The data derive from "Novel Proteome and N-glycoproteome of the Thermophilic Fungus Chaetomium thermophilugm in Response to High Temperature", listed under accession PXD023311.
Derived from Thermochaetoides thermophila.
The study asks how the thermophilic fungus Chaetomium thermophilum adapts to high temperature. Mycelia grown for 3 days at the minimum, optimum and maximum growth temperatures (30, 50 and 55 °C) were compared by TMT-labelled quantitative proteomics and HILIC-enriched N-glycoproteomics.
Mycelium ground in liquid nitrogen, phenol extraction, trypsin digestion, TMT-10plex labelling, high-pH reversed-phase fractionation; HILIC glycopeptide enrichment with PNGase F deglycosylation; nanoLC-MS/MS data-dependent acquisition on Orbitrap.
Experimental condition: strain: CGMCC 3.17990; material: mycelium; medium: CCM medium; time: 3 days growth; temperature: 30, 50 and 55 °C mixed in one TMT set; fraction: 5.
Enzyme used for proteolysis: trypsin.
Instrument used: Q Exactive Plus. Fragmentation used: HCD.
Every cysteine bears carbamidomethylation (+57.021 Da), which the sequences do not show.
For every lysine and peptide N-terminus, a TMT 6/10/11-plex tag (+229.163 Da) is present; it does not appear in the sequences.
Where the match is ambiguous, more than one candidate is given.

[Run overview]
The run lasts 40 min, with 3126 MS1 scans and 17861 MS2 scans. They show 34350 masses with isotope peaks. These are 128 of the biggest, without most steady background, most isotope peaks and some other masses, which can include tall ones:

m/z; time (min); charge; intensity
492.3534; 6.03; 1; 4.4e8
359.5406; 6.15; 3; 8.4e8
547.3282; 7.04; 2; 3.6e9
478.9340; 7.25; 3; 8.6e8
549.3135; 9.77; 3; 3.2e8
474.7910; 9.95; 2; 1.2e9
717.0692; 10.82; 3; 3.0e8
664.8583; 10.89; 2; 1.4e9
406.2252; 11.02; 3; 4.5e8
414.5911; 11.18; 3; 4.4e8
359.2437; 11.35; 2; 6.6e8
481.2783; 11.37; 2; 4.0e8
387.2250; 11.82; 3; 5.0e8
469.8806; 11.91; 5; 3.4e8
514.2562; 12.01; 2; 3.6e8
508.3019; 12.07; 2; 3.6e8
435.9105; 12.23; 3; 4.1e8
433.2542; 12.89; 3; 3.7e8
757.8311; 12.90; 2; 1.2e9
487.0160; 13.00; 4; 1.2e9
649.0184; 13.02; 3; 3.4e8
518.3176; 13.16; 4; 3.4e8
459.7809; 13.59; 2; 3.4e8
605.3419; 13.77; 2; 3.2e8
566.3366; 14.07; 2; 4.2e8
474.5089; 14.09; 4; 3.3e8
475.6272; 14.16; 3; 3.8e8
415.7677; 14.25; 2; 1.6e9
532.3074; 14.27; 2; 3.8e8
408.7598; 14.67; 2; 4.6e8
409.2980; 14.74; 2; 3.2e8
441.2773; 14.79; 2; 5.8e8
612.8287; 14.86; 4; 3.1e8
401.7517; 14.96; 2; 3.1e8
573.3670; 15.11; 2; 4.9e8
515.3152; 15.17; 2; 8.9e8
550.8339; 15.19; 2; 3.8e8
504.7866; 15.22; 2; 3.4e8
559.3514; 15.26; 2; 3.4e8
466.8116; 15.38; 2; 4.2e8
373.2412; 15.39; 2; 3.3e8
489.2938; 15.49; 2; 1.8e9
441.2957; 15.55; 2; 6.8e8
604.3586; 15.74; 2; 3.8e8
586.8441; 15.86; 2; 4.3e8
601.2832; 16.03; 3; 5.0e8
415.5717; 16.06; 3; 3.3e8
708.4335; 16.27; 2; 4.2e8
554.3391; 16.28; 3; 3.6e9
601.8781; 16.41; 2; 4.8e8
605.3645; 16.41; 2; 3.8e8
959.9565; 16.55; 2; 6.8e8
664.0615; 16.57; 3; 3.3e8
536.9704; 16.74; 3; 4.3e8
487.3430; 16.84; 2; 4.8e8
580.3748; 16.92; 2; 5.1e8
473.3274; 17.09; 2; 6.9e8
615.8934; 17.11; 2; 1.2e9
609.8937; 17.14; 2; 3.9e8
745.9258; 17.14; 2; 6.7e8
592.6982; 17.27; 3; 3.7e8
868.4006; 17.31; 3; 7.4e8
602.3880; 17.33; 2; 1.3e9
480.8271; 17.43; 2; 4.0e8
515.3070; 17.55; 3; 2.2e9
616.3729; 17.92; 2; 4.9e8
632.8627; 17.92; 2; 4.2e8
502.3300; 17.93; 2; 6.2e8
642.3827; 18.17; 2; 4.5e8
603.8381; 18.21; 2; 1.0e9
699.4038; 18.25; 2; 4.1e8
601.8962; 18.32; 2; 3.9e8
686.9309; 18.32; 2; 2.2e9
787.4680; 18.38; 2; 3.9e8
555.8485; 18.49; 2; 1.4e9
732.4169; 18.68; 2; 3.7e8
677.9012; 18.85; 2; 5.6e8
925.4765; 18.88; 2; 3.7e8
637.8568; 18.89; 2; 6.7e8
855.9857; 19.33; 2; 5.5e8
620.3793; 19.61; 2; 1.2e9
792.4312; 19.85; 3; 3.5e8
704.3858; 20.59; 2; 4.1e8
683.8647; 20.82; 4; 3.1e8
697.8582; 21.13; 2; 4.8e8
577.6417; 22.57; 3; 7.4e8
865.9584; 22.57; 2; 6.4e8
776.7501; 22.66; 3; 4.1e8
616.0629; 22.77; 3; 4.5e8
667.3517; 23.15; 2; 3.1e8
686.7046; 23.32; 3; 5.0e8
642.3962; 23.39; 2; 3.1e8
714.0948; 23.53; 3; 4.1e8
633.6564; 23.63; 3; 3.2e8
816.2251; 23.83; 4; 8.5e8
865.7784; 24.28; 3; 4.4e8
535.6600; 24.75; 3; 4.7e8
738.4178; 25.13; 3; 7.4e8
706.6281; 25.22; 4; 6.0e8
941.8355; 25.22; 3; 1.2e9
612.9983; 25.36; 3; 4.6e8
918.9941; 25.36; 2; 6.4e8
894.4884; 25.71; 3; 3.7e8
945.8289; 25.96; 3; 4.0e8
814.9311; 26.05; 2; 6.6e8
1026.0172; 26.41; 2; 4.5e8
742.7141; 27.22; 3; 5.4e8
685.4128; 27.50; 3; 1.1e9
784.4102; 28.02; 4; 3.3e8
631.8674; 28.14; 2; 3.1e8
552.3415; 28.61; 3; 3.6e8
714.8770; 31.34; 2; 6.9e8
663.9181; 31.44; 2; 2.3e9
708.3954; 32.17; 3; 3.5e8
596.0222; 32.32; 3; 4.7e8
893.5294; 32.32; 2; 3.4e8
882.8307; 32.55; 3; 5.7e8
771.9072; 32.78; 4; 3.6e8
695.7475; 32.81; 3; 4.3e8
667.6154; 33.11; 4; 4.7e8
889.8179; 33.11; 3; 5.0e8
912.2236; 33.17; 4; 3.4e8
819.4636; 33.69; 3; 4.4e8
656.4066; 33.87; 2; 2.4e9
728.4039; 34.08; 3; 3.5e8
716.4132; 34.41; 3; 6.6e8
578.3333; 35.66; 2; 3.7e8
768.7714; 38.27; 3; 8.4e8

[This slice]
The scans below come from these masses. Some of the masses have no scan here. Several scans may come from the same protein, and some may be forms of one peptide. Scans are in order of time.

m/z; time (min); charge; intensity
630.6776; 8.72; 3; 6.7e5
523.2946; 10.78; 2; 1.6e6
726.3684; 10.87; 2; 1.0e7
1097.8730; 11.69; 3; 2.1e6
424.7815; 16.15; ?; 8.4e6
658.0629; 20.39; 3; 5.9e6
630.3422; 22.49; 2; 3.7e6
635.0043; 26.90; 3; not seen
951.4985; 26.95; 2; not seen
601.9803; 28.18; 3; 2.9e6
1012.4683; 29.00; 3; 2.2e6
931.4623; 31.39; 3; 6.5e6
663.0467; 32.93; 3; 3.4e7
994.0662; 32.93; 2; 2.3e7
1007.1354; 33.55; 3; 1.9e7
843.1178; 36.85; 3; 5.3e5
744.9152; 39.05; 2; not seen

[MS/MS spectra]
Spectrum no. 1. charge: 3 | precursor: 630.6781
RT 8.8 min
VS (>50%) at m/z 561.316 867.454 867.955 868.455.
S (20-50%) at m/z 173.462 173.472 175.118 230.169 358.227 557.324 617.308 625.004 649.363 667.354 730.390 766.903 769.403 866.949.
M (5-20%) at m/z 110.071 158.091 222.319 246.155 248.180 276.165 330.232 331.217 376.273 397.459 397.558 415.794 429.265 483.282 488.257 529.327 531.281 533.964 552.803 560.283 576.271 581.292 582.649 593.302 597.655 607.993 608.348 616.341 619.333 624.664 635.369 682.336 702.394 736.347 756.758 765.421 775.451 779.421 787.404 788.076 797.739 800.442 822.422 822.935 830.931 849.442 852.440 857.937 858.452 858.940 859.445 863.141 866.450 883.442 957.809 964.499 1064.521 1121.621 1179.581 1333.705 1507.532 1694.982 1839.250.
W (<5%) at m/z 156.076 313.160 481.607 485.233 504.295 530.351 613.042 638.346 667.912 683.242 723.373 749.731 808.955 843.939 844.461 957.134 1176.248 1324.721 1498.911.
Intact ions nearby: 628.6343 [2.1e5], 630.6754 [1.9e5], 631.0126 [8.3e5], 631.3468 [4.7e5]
Assigned peaks:
158.091 → y1-NH3
175.118 → y1
230.169 → tag ion
246.155 → y2
330.232 → a1
358.227 → b1
429.265 → b2
504.295 → y7^2
529.327 → a3
552.803 → y8-NH3^2
557.324 → b3
561.316 → y8^2
576.271 → y5-NH3
593.302 → y5
625.004 → prec-NH3^3
649.363 → b8^2
667.354 → y10^2
766.903 → y12^2
769.403 → b5
779.421 → b10^2
822.935 → b11^2
858.452 → b12^2
883.442 → b6
1121.621 → y8
1333.705 → y10
Peptide matches: {"QAQPDNGKPYSAR": 0.99}
From: Fructose-1,6-bisphosphatase (CTHT_0042460, G0SAJ0, Chaetomium thermophilum)

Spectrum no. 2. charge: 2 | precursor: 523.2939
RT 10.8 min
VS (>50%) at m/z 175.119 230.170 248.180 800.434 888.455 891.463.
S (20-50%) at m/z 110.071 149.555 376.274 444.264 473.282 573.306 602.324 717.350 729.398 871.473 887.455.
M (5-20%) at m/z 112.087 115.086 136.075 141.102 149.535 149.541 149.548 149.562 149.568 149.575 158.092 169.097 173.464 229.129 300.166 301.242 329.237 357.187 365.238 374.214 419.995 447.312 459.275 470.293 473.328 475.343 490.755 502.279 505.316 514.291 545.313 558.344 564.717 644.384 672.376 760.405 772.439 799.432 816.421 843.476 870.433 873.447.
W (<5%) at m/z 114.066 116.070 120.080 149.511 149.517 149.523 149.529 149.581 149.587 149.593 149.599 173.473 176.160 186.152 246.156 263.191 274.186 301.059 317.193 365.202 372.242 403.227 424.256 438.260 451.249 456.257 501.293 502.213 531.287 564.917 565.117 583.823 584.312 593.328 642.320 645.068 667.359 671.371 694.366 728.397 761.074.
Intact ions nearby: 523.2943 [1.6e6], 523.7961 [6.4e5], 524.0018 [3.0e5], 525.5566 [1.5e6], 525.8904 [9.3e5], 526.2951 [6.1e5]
Assigned peaks:
112.087 → immonium R-NH3
158.092 → y1-NH3
175.119 → y1
229.129 → y2-NH3
230.170 → tag ion
246.156 → y2
300.166 → y3-NH3
301.242 → a1
317.193 → y3
329.237 → b1
357.187 → y4-NH3
374.214 → y4
444.264 → b2
456.257 → y5-NH3
473.282 → y5
514.291 → prec-H2O^2
545.313 → a3
573.306 → b3
584.312 → y6-H2O
602.324 → y6
644.384 → a4
672.376 → b4
717.350 → y7
729.398 → b5
772.439 → a6
800.434 → b6
843.476 → a7
871.473 → b7
Peptide matches: {"VDEVGAAR": 0.99}
From: Guanine nucleotide-binding protein alpha-like protein (CTHT_0062580, G0SE63, Chaetomium thermophilum)

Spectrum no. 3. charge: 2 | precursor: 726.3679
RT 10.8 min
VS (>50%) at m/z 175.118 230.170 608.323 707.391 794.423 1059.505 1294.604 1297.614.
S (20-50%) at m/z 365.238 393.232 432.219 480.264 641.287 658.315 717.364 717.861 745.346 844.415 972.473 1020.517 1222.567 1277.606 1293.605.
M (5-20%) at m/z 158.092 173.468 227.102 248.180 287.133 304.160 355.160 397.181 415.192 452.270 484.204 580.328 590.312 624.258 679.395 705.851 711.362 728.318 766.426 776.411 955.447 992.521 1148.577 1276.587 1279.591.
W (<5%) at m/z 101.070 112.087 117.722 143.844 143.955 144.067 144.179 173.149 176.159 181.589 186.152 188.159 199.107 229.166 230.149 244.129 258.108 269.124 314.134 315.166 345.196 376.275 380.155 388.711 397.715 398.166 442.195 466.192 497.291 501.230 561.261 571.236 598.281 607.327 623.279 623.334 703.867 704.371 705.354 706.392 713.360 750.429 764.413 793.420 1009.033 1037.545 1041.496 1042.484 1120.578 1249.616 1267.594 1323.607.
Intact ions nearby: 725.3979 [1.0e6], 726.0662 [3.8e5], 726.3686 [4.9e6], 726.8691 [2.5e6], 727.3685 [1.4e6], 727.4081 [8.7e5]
Assigned peaks:
101.070 → immonium Q
112.087 → immonium R-NH3
158.092 → y1-NH3
175.118 → y1
199.107 → int. PE-CO
227.102 → int. PE
230.170 → tag ion
258.108 → int. EQ
287.133 → y2-NH3
304.160 → y2
314.134 → int. SPE
315.166 → int. SQV
355.160 → int. PEQ
365.238 → a1
393.232 → b1
415.192 → y3-NH3
432.219 → y3
442.195 → int. SPEQ
452.270 → a2
480.264 → b2
484.204 → int. PEQE
561.261 → y4
580.328 → a3
590.312 → b3-H2O
608.323 → b3
641.287 → y5-NH3
658.315 → y5
679.395 → a4
707.391 → b4
717.364 → prec-H2O^2
717.861 → prec-NH3^2
728.318 → y6-NH3
745.346 → y6
766.426 → a5
776.411 → b5-H2O
794.423 → b5
844.415 → y7
955.447 → y8-NH3
972.473 → y8
992.521 → a7
1020.517 → b7
1041.496 → y9-H2O
1042.484 → y9-NH3
1059.505 → y9
1120.578 → a8
1148.577 → b8
Peptide matches: {"YSQVSPEQER": 0.99}
From: Eukaryotic translation initiation factor 3 subunit C (NIP1, G0SFL2, Chaetomium thermophilum)

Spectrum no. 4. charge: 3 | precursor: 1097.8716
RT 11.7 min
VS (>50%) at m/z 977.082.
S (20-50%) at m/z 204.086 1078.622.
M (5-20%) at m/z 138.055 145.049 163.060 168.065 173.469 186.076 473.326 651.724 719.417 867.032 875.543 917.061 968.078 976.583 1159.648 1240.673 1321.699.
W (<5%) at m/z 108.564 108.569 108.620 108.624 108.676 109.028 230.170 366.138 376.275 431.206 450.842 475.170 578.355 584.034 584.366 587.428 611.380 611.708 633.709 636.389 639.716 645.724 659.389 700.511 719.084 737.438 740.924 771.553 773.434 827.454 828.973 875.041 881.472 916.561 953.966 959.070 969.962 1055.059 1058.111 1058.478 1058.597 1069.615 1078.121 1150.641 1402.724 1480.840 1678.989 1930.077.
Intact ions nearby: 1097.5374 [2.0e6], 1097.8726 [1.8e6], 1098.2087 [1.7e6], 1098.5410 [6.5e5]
Assigned peaks:
138.055 → HexNAc fragment
168.065 → HexNAc-2H2O
186.076 → HexNAc-H2O
204.086 → HexNAc
230.170 → tag ion
366.138 → HexHexNAc
376.275 → y1
473.326 → y2
584.034 → Y0^3
584.366 → Y0^3 M+1
587.428 → b1
636.389 → y3
651.724 → Y1^3
700.511 → b2
737.438 → y4
771.553 → b3
773.434 → Y3^3
827.454 → Y4^3
875.543 → Y0^2
881.472 → Y5^3
977.082 → Y1^2
1078.622 → Y2^2
1159.648 → Y3^2
1240.673 → Y4^2
1321.699 → Y5^2
Peptide matches: {"KLAN(+1540.53)QTYPK at M+1": 0.90}
From: alpha-1,3-glucan synthase (CTHT_0020670, G0S3E0, Chaetomium thermophilum)

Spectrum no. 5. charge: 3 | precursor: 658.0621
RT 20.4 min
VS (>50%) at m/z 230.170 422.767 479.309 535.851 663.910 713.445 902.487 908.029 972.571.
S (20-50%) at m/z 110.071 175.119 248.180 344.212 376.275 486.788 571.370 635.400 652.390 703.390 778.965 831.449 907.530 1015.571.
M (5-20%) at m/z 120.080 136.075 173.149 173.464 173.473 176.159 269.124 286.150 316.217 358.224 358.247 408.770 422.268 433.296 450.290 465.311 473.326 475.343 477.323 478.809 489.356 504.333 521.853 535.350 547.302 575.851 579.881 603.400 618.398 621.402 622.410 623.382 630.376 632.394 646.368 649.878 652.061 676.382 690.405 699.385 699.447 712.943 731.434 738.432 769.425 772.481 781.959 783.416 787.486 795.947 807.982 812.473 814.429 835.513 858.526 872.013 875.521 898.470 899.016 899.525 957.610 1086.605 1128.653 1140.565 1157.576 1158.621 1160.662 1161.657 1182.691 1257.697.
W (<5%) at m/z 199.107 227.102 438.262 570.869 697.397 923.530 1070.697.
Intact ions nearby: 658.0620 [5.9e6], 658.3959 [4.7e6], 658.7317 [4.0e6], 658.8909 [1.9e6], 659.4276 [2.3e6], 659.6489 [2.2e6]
Assigned peaks:
175.119 → y1
230.170 → tag ion
286.150 → y2-NH3
358.224 → b1
358.247 → b2^2
422.767 → b3^2
479.309 → b4^2
535.851 → b5^2
547.302 → y4
571.370 → b6^2
635.400 → b7^2
646.368 → y5
652.061 → prec-H2O^3
652.390 → prec-NH3^3
663.910 → b8^2
703.390 → y6
713.445 → b9^2
778.965 → b10^2
807.982 → y12^2
814.429 → y7-NH3
831.449 → y7
835.513 → b11^2
902.487 → y8
957.610 → b4
1015.571 → y9
1070.697 → b5
1128.653 → y10
1257.697 → y11
Peptide matches: {"QKELLAQGVMIQR": 0.99}
From: Eukaryotic translation initiation factor 3 subunit C (NIP1, G0SFL2, Chaetomium thermophilum)

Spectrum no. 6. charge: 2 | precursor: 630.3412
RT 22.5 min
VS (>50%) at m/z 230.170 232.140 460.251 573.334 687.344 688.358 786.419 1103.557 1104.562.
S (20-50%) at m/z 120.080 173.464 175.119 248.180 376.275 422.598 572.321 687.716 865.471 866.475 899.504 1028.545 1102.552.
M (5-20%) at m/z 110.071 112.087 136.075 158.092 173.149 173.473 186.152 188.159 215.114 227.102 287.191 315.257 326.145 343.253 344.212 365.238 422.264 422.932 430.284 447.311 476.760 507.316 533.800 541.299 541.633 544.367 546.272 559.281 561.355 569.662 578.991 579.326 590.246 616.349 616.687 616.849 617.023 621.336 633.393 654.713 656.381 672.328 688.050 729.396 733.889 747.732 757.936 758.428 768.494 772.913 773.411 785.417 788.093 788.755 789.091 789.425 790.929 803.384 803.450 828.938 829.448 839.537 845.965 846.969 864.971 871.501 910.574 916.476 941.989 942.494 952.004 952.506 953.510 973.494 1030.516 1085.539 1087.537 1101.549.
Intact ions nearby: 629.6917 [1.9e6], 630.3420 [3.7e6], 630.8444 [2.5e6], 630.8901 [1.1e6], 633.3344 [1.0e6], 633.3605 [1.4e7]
Assigned peaks:
112.087 → immonium R-NH3
158.092 → y1-NH3
175.119 → y1
215.114 → y2-NH3
230.170 → tag ion
232.140 → y2
287.191 → b1
344.212 → b2
572.321 → b4
573.334 → y5
621.336 → prec-H2O^2
687.344 → b5
688.358 → y6
758.428 → a6
786.419 → b6
803.384 → y7
871.501 → a7
899.504 → b7
916.476 → y8
973.494 → y9
1028.545 → b8
Peptide matches: {"GGLDDVLEGR": 0.99}
From: PLD phosphodiesterase domain-containing protein (CTHT_0050740, G0SD42, Chaetomium thermophilum)

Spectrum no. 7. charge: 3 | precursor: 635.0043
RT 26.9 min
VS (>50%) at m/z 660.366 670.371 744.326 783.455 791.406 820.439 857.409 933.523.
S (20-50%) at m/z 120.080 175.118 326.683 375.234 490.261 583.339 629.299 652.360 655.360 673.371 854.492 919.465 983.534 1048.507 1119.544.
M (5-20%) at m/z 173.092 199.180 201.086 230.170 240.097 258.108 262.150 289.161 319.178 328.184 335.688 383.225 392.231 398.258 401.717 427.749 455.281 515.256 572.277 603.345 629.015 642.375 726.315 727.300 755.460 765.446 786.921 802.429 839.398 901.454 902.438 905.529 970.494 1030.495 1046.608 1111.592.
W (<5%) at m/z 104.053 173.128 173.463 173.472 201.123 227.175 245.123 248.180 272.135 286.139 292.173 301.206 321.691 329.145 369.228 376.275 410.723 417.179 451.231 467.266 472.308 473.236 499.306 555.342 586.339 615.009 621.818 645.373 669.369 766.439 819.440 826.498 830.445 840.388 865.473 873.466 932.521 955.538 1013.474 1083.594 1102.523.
Assigned peaks:
104.053 → immonium M
173.092 → int. AE-CO
173.128 → int. SL-CO
175.118 → y1
201.086 → int. AE
201.123 → int. SL
230.170 → tag ion
240.097 → int. EQ-H2O
245.123 → y2-NH3
258.108 → int. EQ
262.150 → y2
286.139 → int. GID
329.145 → int. AEQ
375.234 → y3
398.258 → b2
417.179 → int. MGID
451.231 → y8-H2O^2
455.281 → b3
473.236 → y4-NH3
490.261 → y4
555.342 → a4
583.339 → b4
603.345 → y5
642.375 → a5
652.360 → b5-H2O
660.366 → y6
670.371 → b5
755.460 → a6
765.446 → b6-H2O
783.455 → b6
791.406 → y7
826.498 → a7
854.492 → b7
901.454 → y8-H2O
902.438 → y8-NH3
919.465 → y8
955.538 → a8
983.534 → b8
1030.495 → y9-H2O
1048.507 → y9
1083.594 → a9
1102.523 → y10-NH3
1111.592 → b9
1119.544 → y10
Peptide matches: {"PAGQSLAEQMGIDISR at M+1": 0.99}
From: Cyclin-dependent kinases regulatory subunit (CTHT_0058520, G0SCV6, Chaetomium thermophilum)

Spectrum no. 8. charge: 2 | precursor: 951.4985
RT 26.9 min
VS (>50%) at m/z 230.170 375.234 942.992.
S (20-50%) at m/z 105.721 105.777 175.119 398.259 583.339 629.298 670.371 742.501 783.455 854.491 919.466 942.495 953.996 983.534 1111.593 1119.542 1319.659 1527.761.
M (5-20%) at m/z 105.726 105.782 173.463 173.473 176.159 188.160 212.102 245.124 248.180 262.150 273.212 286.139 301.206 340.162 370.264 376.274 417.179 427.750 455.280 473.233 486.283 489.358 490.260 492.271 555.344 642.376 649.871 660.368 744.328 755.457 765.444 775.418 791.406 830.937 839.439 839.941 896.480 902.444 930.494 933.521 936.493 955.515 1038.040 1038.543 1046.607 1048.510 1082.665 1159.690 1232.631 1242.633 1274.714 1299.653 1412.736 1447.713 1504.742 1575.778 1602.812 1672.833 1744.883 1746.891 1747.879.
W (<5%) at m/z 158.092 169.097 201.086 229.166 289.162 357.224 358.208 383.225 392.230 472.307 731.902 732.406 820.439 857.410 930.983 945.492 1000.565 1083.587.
Assigned peaks:
158.092 → y1-NH3
175.119 → y1
201.086 → int. AE
230.170 → tag ion
245.124 → y2-NH3
262.150 → y2
286.139 → int. GID
357.224 → y3-H2O
358.208 → y3-NH3
370.264 → a2
375.234 → y3
398.259 → b2
417.179 → int. MGID
455.280 → b3
473.233 → y4-NH3
490.260 → y4
555.344 → a4
583.339 → b4
642.376 → a5
660.368 → y6
670.371 → b5
755.457 → a6
765.444 → b6-H2O
783.455 → b6
791.406 → y7
854.491 → b7
902.444 → y8-NH3
919.466 → y8
942.495 → prec-H2O^2
942.992 → prec-NH3^2
983.534 → b8
1048.510 → y9
1111.593 → b9
1119.542 → y10
1232.631 → y11
1242.633 → b10
1299.653 → b11
1319.659 → y12
1412.736 → b12
1447.713 → y13
1504.742 → y14
1527.761 → b13
1575.778 → y15
Peptide matches: {"PAGQSLAEQMGIDISR": 0.99}
From: Cyclin-dependent kinases regulatory subunit (CTHT_0058520, G0SCV6, Chaetomium thermophilum)

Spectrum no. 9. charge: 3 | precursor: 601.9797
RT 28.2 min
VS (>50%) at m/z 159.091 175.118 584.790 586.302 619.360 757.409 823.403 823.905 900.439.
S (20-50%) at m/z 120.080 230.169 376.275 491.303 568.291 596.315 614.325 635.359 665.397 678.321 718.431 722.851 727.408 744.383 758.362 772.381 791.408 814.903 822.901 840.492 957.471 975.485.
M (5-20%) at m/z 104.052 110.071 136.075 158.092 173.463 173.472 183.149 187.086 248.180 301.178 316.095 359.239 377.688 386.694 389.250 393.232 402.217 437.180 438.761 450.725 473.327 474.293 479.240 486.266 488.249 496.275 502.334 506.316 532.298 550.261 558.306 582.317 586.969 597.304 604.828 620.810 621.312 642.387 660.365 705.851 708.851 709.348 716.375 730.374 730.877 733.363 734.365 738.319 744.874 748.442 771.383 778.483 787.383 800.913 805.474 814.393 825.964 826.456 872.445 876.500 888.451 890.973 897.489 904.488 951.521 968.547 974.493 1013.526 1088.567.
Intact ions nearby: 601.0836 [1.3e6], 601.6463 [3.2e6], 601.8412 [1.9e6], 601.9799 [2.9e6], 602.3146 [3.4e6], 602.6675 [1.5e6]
Assigned peaks:
104.052 → immonium M
158.092 → y1-NH3
159.091 → immonium W
175.118 → y1
230.169 → tag ion
402.217 → b2
437.180 → y3
486.266 → y4-CH4SO
550.261 → y4
558.306 → a4
568.291 → b4-H2O
586.302 → b4
614.325 → y5-CH4SO
678.321 → y5
727.408 → y6-CH4SO
730.374 → y12^2
730.877 → y12^2 M+1
744.383 → a5
772.381 → b5
791.408 → y6
840.492 → y7-CH4SO
872.445 → a6
900.439 → b6
904.488 → y7
968.547 → y8-CH4SO
1013.526 → b7
Peptide matches: {"DGPSWQLLQLM(+15.99)DR": 0.99}
From: Catechol 1,2-dioxygenase-like protein (CTHT_0043420, G0S8U2, Chaetomium thermophilum)

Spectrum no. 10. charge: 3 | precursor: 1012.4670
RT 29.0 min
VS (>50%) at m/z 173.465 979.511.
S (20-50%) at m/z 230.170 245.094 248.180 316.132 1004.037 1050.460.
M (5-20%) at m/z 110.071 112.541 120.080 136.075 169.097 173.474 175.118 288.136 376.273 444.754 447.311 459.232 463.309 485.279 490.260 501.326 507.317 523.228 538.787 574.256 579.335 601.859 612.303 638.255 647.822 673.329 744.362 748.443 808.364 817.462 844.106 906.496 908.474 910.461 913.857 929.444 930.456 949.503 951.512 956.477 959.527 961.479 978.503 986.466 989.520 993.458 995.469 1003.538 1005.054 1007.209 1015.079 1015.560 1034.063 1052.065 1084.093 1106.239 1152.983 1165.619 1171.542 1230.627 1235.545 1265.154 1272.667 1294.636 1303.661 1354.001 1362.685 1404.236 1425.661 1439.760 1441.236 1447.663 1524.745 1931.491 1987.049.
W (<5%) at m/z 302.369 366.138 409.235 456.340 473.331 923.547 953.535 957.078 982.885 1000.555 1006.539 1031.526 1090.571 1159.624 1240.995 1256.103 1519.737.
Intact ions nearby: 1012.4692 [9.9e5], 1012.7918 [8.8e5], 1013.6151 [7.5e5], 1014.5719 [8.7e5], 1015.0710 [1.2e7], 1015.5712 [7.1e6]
Assigned peaks:
120.080 → immonium F
136.075 → immonium Y
175.118 → y1
230.170 → tag ion
316.132 → int. APM(+15.99)
456.340 → b2
459.232 → y4-CH4SO
523.228 → y4
574.256 → y5-CH4SO
638.255 → y5
673.329 → y6-CH4SO
744.362 → y7-CH4SO
748.443 → b4
808.364 → y7
908.474 → b5
929.444 → y9-CH4SO
930.456 → y9-CH4SO M+1
951.512 → a6
979.511 → b6
986.466 → y10-CH4SO
1050.460 → y10
1171.542 → y12-CH4SO
1235.545 → y12
1294.636 → b9
1425.661 → b10
1447.663 → y14-CH4SO
1524.745 → b11
Peptide matches: {"ILYECAPM(+15.99)AMVFENAGGQAVDSNM(+15.99)R": 0.99}
From: Fructose-1,6-bisphosphatase (CTHT_0042460, G0SAJ0, Chaetomium thermophilum)

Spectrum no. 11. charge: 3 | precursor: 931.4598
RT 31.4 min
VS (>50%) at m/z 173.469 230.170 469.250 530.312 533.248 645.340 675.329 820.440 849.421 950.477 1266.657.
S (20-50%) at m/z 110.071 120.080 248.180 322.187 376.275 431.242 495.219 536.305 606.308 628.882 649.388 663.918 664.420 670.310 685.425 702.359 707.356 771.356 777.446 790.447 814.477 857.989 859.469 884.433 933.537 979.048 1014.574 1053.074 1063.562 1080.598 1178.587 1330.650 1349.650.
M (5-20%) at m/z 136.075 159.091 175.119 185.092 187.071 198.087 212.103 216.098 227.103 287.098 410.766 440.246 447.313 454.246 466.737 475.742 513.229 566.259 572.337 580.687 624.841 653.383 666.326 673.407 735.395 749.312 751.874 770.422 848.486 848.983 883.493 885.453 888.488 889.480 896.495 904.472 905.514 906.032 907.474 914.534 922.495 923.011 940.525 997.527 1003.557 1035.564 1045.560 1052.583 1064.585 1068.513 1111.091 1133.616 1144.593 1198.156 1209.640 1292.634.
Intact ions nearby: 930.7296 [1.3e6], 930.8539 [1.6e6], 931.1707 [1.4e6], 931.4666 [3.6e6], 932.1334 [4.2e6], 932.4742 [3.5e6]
Assigned peaks:
110.071 → immonium H
120.080 → immonium F
175.119 → y1
230.170 → tag ion
287.098 → int. DNG
431.242 → b3
469.250 → y4-CH4SO
530.312 → b4
533.248 → y4
606.308 → y5-CH4SO
645.340 → b5
670.310 → y5
702.359 → b6
707.356 → y6-CH4SO
771.356 → y6
820.440 → y7-CH4SO
849.421 → b7
884.433 → y7
950.477 → b8
997.527 → y8
1035.564 → a9
1045.560 → b9-H2O
1063.562 → b9
1080.598 → y9-CH4SO
1144.593 → y9
1178.587 → b10
1209.640 → y10-CH4SO
1266.657 → y11-CH4SO
1292.634 → b11
1330.650 → y11
1349.650 → b12
Peptide matches: {"GGSVN(+0.98)GFTLDNGLGEFILTHPNM(+15.99)R": 0.90}
From: Fructose-1,6-bisphosphatase (CTHT_0042460, G0SAJ0, Chaetomium thermophilum)

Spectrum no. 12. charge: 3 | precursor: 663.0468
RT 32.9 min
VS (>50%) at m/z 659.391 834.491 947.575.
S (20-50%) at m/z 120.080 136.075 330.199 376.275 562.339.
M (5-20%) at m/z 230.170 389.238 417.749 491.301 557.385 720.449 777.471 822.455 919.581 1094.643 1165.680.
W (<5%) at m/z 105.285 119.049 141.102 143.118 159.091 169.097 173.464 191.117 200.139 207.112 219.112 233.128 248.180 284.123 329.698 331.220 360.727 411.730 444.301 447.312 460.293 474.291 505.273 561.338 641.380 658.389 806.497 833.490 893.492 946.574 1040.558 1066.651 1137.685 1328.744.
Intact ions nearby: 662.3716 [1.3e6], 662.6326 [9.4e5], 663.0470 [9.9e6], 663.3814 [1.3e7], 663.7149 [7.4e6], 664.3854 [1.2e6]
Assigned peaks:
120.080 → immonium F
136.075 → immonium Y
141.102 → int. PA-CO
169.097 → int. PA
191.117 → int. FA-CO
219.112 → int. FA
230.170 → tag ion
284.123 → int. PAD
330.199 → y4^2
331.220 → b1
376.275 → y1
411.730 → y5^2
444.301 → b2
491.301 → y2
557.385 → b3
562.339 → y3
641.380 → y4-H2O
659.391 → y4
720.449 → b4
777.471 → b5
806.497 → a6
822.455 → y5
834.491 → b6
893.492 → y6
919.581 → a7
947.575 → b7
1040.558 → y7
1066.651 → a8
1094.643 → b8
1137.685 → a9
1165.680 → b9
1328.744 → b10
Peptide matches: {"TLLYGGIFAYPADK": 0.99}
From: Fructose-1,6-bisphosphatase (CTHT_0042460, G0SAJ0, Chaetomium thermophilum)

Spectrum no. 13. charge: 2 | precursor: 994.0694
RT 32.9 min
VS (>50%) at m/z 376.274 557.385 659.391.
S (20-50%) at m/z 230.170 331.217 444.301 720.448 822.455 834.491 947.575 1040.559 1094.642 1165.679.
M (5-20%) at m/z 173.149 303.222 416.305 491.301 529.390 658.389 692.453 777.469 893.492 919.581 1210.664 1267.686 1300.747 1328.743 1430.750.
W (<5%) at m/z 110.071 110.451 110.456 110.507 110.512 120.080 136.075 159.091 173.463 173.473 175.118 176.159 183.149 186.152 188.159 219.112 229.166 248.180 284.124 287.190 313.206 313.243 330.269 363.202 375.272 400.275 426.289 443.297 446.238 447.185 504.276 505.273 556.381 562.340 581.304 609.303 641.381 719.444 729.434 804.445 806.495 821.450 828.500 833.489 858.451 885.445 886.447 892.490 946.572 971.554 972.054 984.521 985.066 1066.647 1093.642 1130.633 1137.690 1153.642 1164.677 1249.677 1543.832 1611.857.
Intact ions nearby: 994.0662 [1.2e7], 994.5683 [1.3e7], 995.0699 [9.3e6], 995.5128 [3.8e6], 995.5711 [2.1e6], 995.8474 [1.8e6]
Same neutral mass as scan 12, at another charge and at about the same time. The peaks in common include scan 12's b10, y1, y2, y3, y4, y5, y6 and y7.
Assigned peaks:
120.080 → immonium F
136.075 → immonium Y
219.112 → int. FA
230.170 → tag ion
284.124 → int. PAD
303.222 → a1
331.217 → b1
376.274 → y1
416.305 → a2
426.289 → b2-H2O
444.301 → b2
447.185 → int. YPAD
491.301 → y2
529.390 → a3
557.385 → b3
562.340 → y3
641.381 → y4-H2O
659.391 → y4
692.453 → a4
720.448 → b4
777.469 → b5
804.445 → y5-H2O
806.495 → a6
822.455 → y5
834.491 → b6
893.492 → y6
919.581 → a7
947.575 → b7
985.066 → prec-H2O^2
1040.559 → y7
1066.647 → a8
1094.642 → b8
1137.690 → a9
1153.642 → y8
1165.679 → b9
1210.664 → y9
1249.677 → y10-H2O
1267.686 → y10
1300.747 → a10
1328.743 → b10
1430.750 → y11
1543.832 → y12
1611.857 → b13
Peptide matches: {"TLLYGGIFAYPADK": 0.99}
From: Fructose-1,6-bisphosphatase (CTHT_0042460, G0SAJ0, Chaetomium thermophilum)

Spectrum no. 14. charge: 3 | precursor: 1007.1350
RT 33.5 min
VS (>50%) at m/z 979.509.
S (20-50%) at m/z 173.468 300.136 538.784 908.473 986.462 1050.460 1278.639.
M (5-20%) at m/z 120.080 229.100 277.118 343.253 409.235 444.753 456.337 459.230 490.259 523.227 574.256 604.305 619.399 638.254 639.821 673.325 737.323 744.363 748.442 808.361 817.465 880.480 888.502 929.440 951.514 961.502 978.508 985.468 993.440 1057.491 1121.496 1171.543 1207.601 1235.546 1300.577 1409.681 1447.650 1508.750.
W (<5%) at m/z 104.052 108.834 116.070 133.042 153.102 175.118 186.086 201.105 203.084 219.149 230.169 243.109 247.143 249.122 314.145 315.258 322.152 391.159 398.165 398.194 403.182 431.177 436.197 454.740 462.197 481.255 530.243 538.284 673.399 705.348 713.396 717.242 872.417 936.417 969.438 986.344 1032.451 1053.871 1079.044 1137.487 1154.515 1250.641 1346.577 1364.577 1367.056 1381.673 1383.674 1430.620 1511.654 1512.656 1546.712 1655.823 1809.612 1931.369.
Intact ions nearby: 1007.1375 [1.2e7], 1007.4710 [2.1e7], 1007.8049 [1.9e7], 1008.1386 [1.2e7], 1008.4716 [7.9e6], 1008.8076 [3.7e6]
Compared with scan 10, this peptide measures about 16.00 Da lighter. Recurring here: scan 10's b5, b6, y1, y4, y5, y7, y10 and y12. Moved by the same mass: scan 10's b9 to 1278.639, b10 to 1409.681, b11 to 1508.750.
Assigned peaks:
104.052 → immonium M
120.080 → immonium F
133.042 → immonium C(cam)
175.118 → y1
186.086 → int. NA
201.105 → int. PM-CO
203.084 → int. MA
219.149 → int. VF-CO
229.100 → int. PM
230.169 → tag ion
243.109 → int. NAG
247.143 → int. VF
249.122 → int. FE-CO
277.118 → int. FE
300.136 → int. APM
314.145 → int. AGGQ
315.258 → a1
322.152 → y2
343.253 → b1
391.159 → int. FEN
431.177 → int. PMAM
436.197 → y3
456.337 → b2
459.230 → y4-CH4SO
462.197 → int. FENA
523.227 → y4
530.243 → int. PMAMV
574.256 → y5-CH4SO
619.399 → b3
638.254 → y5
673.325 → y6-CH4SO
737.323 → y6
744.363 → y7-CH4SO
748.442 → b4
808.361 → y7
872.417 → y8-CH4SO
880.480 → a5
908.473 → b5
929.440 → y9-CH4SO
936.417 → y8
951.514 → a6
961.502 → b6-H2O
979.509 → b6
986.462 → y10-CH4SO
993.440 → y9
1032.451 → y10-H2O
1050.460 → y10
1121.496 → y11
1171.543 → y12-CH4SO
1207.601 → b8
1235.546 → y12
1250.641 → a9
1278.639 → b9
1300.577 → y13-CH4SO
1346.577 → y13-H2O
1364.577 → y13
1409.681 → b10
1447.650 → y14-CH4SO
1508.750 → b11
1511.654 → y14
1512.656 → y14 M+1
1546.712 → y15-CH4SO
1655.823 → b12
Peptide matches: {"ILYECAPMAMVFENAGGQAVDSNM(+15.99)R": 0.99}
From: Fructose-1,6-bisphosphatase (CTHT_0042460, G0SAJ0, Chaetomium thermophilum)

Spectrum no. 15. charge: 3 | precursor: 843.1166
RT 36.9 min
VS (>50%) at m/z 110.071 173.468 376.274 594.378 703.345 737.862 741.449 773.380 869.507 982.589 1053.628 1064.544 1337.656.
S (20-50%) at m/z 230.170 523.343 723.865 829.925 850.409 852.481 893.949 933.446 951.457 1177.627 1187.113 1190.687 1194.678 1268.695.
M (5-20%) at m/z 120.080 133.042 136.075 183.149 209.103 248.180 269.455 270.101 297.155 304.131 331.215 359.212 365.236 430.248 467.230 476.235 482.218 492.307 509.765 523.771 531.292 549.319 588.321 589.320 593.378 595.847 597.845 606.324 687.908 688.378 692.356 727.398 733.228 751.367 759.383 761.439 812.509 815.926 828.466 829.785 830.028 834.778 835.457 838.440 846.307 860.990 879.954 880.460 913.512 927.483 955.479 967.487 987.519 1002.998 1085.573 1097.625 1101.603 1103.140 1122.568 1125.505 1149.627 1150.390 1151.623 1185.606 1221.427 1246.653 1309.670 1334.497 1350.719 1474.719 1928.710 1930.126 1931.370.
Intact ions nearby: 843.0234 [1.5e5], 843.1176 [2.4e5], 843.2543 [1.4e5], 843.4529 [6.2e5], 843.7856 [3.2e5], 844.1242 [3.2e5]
Assigned peaks:
110.071 → immonium H
120.080 → immonium F
133.042 → immonium C(cam)
209.103 → int. HA
230.170 → tag ion
331.215 → a1
359.212 → b1
376.274 → y1
430.248 → b2
482.218 → int. LCHA
523.343 → y2
531.292 → b3
588.321 → b4
594.378 → y3
595.847 → y8^2
703.345 → b5
737.862 → b11^2
741.449 → y4
773.380 → b12^2
829.925 → b13^2
850.409 → b6
852.481 → y5-NH3
869.507 → y5
893.949 → b14^2
933.446 → b7-H2O
951.457 → b7
967.487 → b15^2
982.589 → y6
1002.998 → b16^2
1053.628 → y7
1064.544 → b8
1149.627 → a9
1177.627 → b9
1190.687 → y8
1309.670 → a10
1337.656 → b10
1350.719 → y9
1474.719 → b11
Peptide matches: {"EATGDFTLLCHALQFAFK": 0.99}
From: Fructose-1,6-bisphosphatase (CTHT_0042460, G0SAJ0, Chaetomium thermophilum)

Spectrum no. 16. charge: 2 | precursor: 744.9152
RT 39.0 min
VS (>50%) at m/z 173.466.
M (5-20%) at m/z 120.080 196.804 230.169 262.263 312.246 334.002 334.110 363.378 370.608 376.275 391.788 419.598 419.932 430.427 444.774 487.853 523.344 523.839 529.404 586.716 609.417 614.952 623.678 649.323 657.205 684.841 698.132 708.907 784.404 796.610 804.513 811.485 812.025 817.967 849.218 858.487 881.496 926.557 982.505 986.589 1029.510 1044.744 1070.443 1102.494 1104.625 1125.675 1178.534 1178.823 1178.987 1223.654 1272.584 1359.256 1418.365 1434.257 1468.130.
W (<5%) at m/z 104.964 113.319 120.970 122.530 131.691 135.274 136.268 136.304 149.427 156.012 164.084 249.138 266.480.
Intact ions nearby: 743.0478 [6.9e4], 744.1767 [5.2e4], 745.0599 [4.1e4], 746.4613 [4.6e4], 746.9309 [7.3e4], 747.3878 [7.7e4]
Assigned peaks: -
Peptide matches: unidentified

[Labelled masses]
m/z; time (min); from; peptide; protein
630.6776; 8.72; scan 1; QAQPDNGKPYSAR; Fructose-1,6-bisphosphatase (G0SAJ0)
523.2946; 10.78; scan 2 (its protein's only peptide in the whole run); VDEVGAAR; Guanine nucleotide-binding protein alpha-like protein (G0SE63) (rests on one peptide)
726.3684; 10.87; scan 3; YSQVSPEQER; NIP1
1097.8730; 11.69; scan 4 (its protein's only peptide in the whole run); KLAN(+1540.53)QTYPK at M+1; alpha-1,3-glucan synthase (G0S3E0) (rests on one peptide)
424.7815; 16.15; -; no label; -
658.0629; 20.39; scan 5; QKELLAQGVMIQR; NIP1
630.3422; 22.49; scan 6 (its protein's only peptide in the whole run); GGLDDVLEGR; PLD phosphodiesterase domain-containing protein (G0SD42) (rests on one peptide)
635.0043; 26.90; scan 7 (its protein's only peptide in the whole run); PAGQSLAEQMGIDISR at M+1; Cyclin-dependent kinases regulatory subunit (G0SCV6) (rests on one peptide)
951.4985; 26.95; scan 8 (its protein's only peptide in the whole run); PAGQSLAEQMGIDISR; Cyclin-dependent kinases regulatory subunit (G0SCV6) (rests on one peptide)
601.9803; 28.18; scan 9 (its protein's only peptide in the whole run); DGPSWQLLQLM(+15.99)DR; Catechol 1,2-dioxygenase-like protein (G0S8U2) (rests on one peptide)
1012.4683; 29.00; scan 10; ILYECAPM(+15.99)AMVFENAGGQAVDSNM(+15.99)R; Fructose-1,6-bisphosphatase (G0SAJ0)
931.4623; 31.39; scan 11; GGSVN(+0.98)GFTLDNGLGEFILTHPNM(+15.99)R; Fructose-1,6-bisphosphatase (G0SAJ0)
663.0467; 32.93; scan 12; TLLYGGIFAYPADK; Fructose-1,6-bisphosphatase (G0SAJ0)
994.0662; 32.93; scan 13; TLLYGGIFAYPADK; Fructose-1,6-bisphosphatase (G0SAJ0)
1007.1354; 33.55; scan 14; ILYECAPMAMVFENAGGQAVDSNM(+15.99)R; Fructose-1,6-bisphosphatase (G0SAJ0)
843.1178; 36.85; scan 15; EATGDFTLLCHALQFAFK; Fructose-1,6-bisphosphatase (G0SAJ0)
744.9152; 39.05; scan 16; no label; -

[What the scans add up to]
- Scans 1, 10, 11, 12, 13, 14 and 15: 5 peptides of Fructose-1,6-bisphosphatase (CTHT_0042460, G0SAJ0, Chaetomium thermophilum). These scans cover residues 35-52, 189-212, 243-255, 267-280 and 289-313 of its 354 residues.
- Scans 3 and 5: 2 peptides of Eukaryotic translation initiation factor 3 subunit C (NIP1, G0SFL2, Chaetomium thermophilum). These scans cover residues 576-598 of its 866 residues.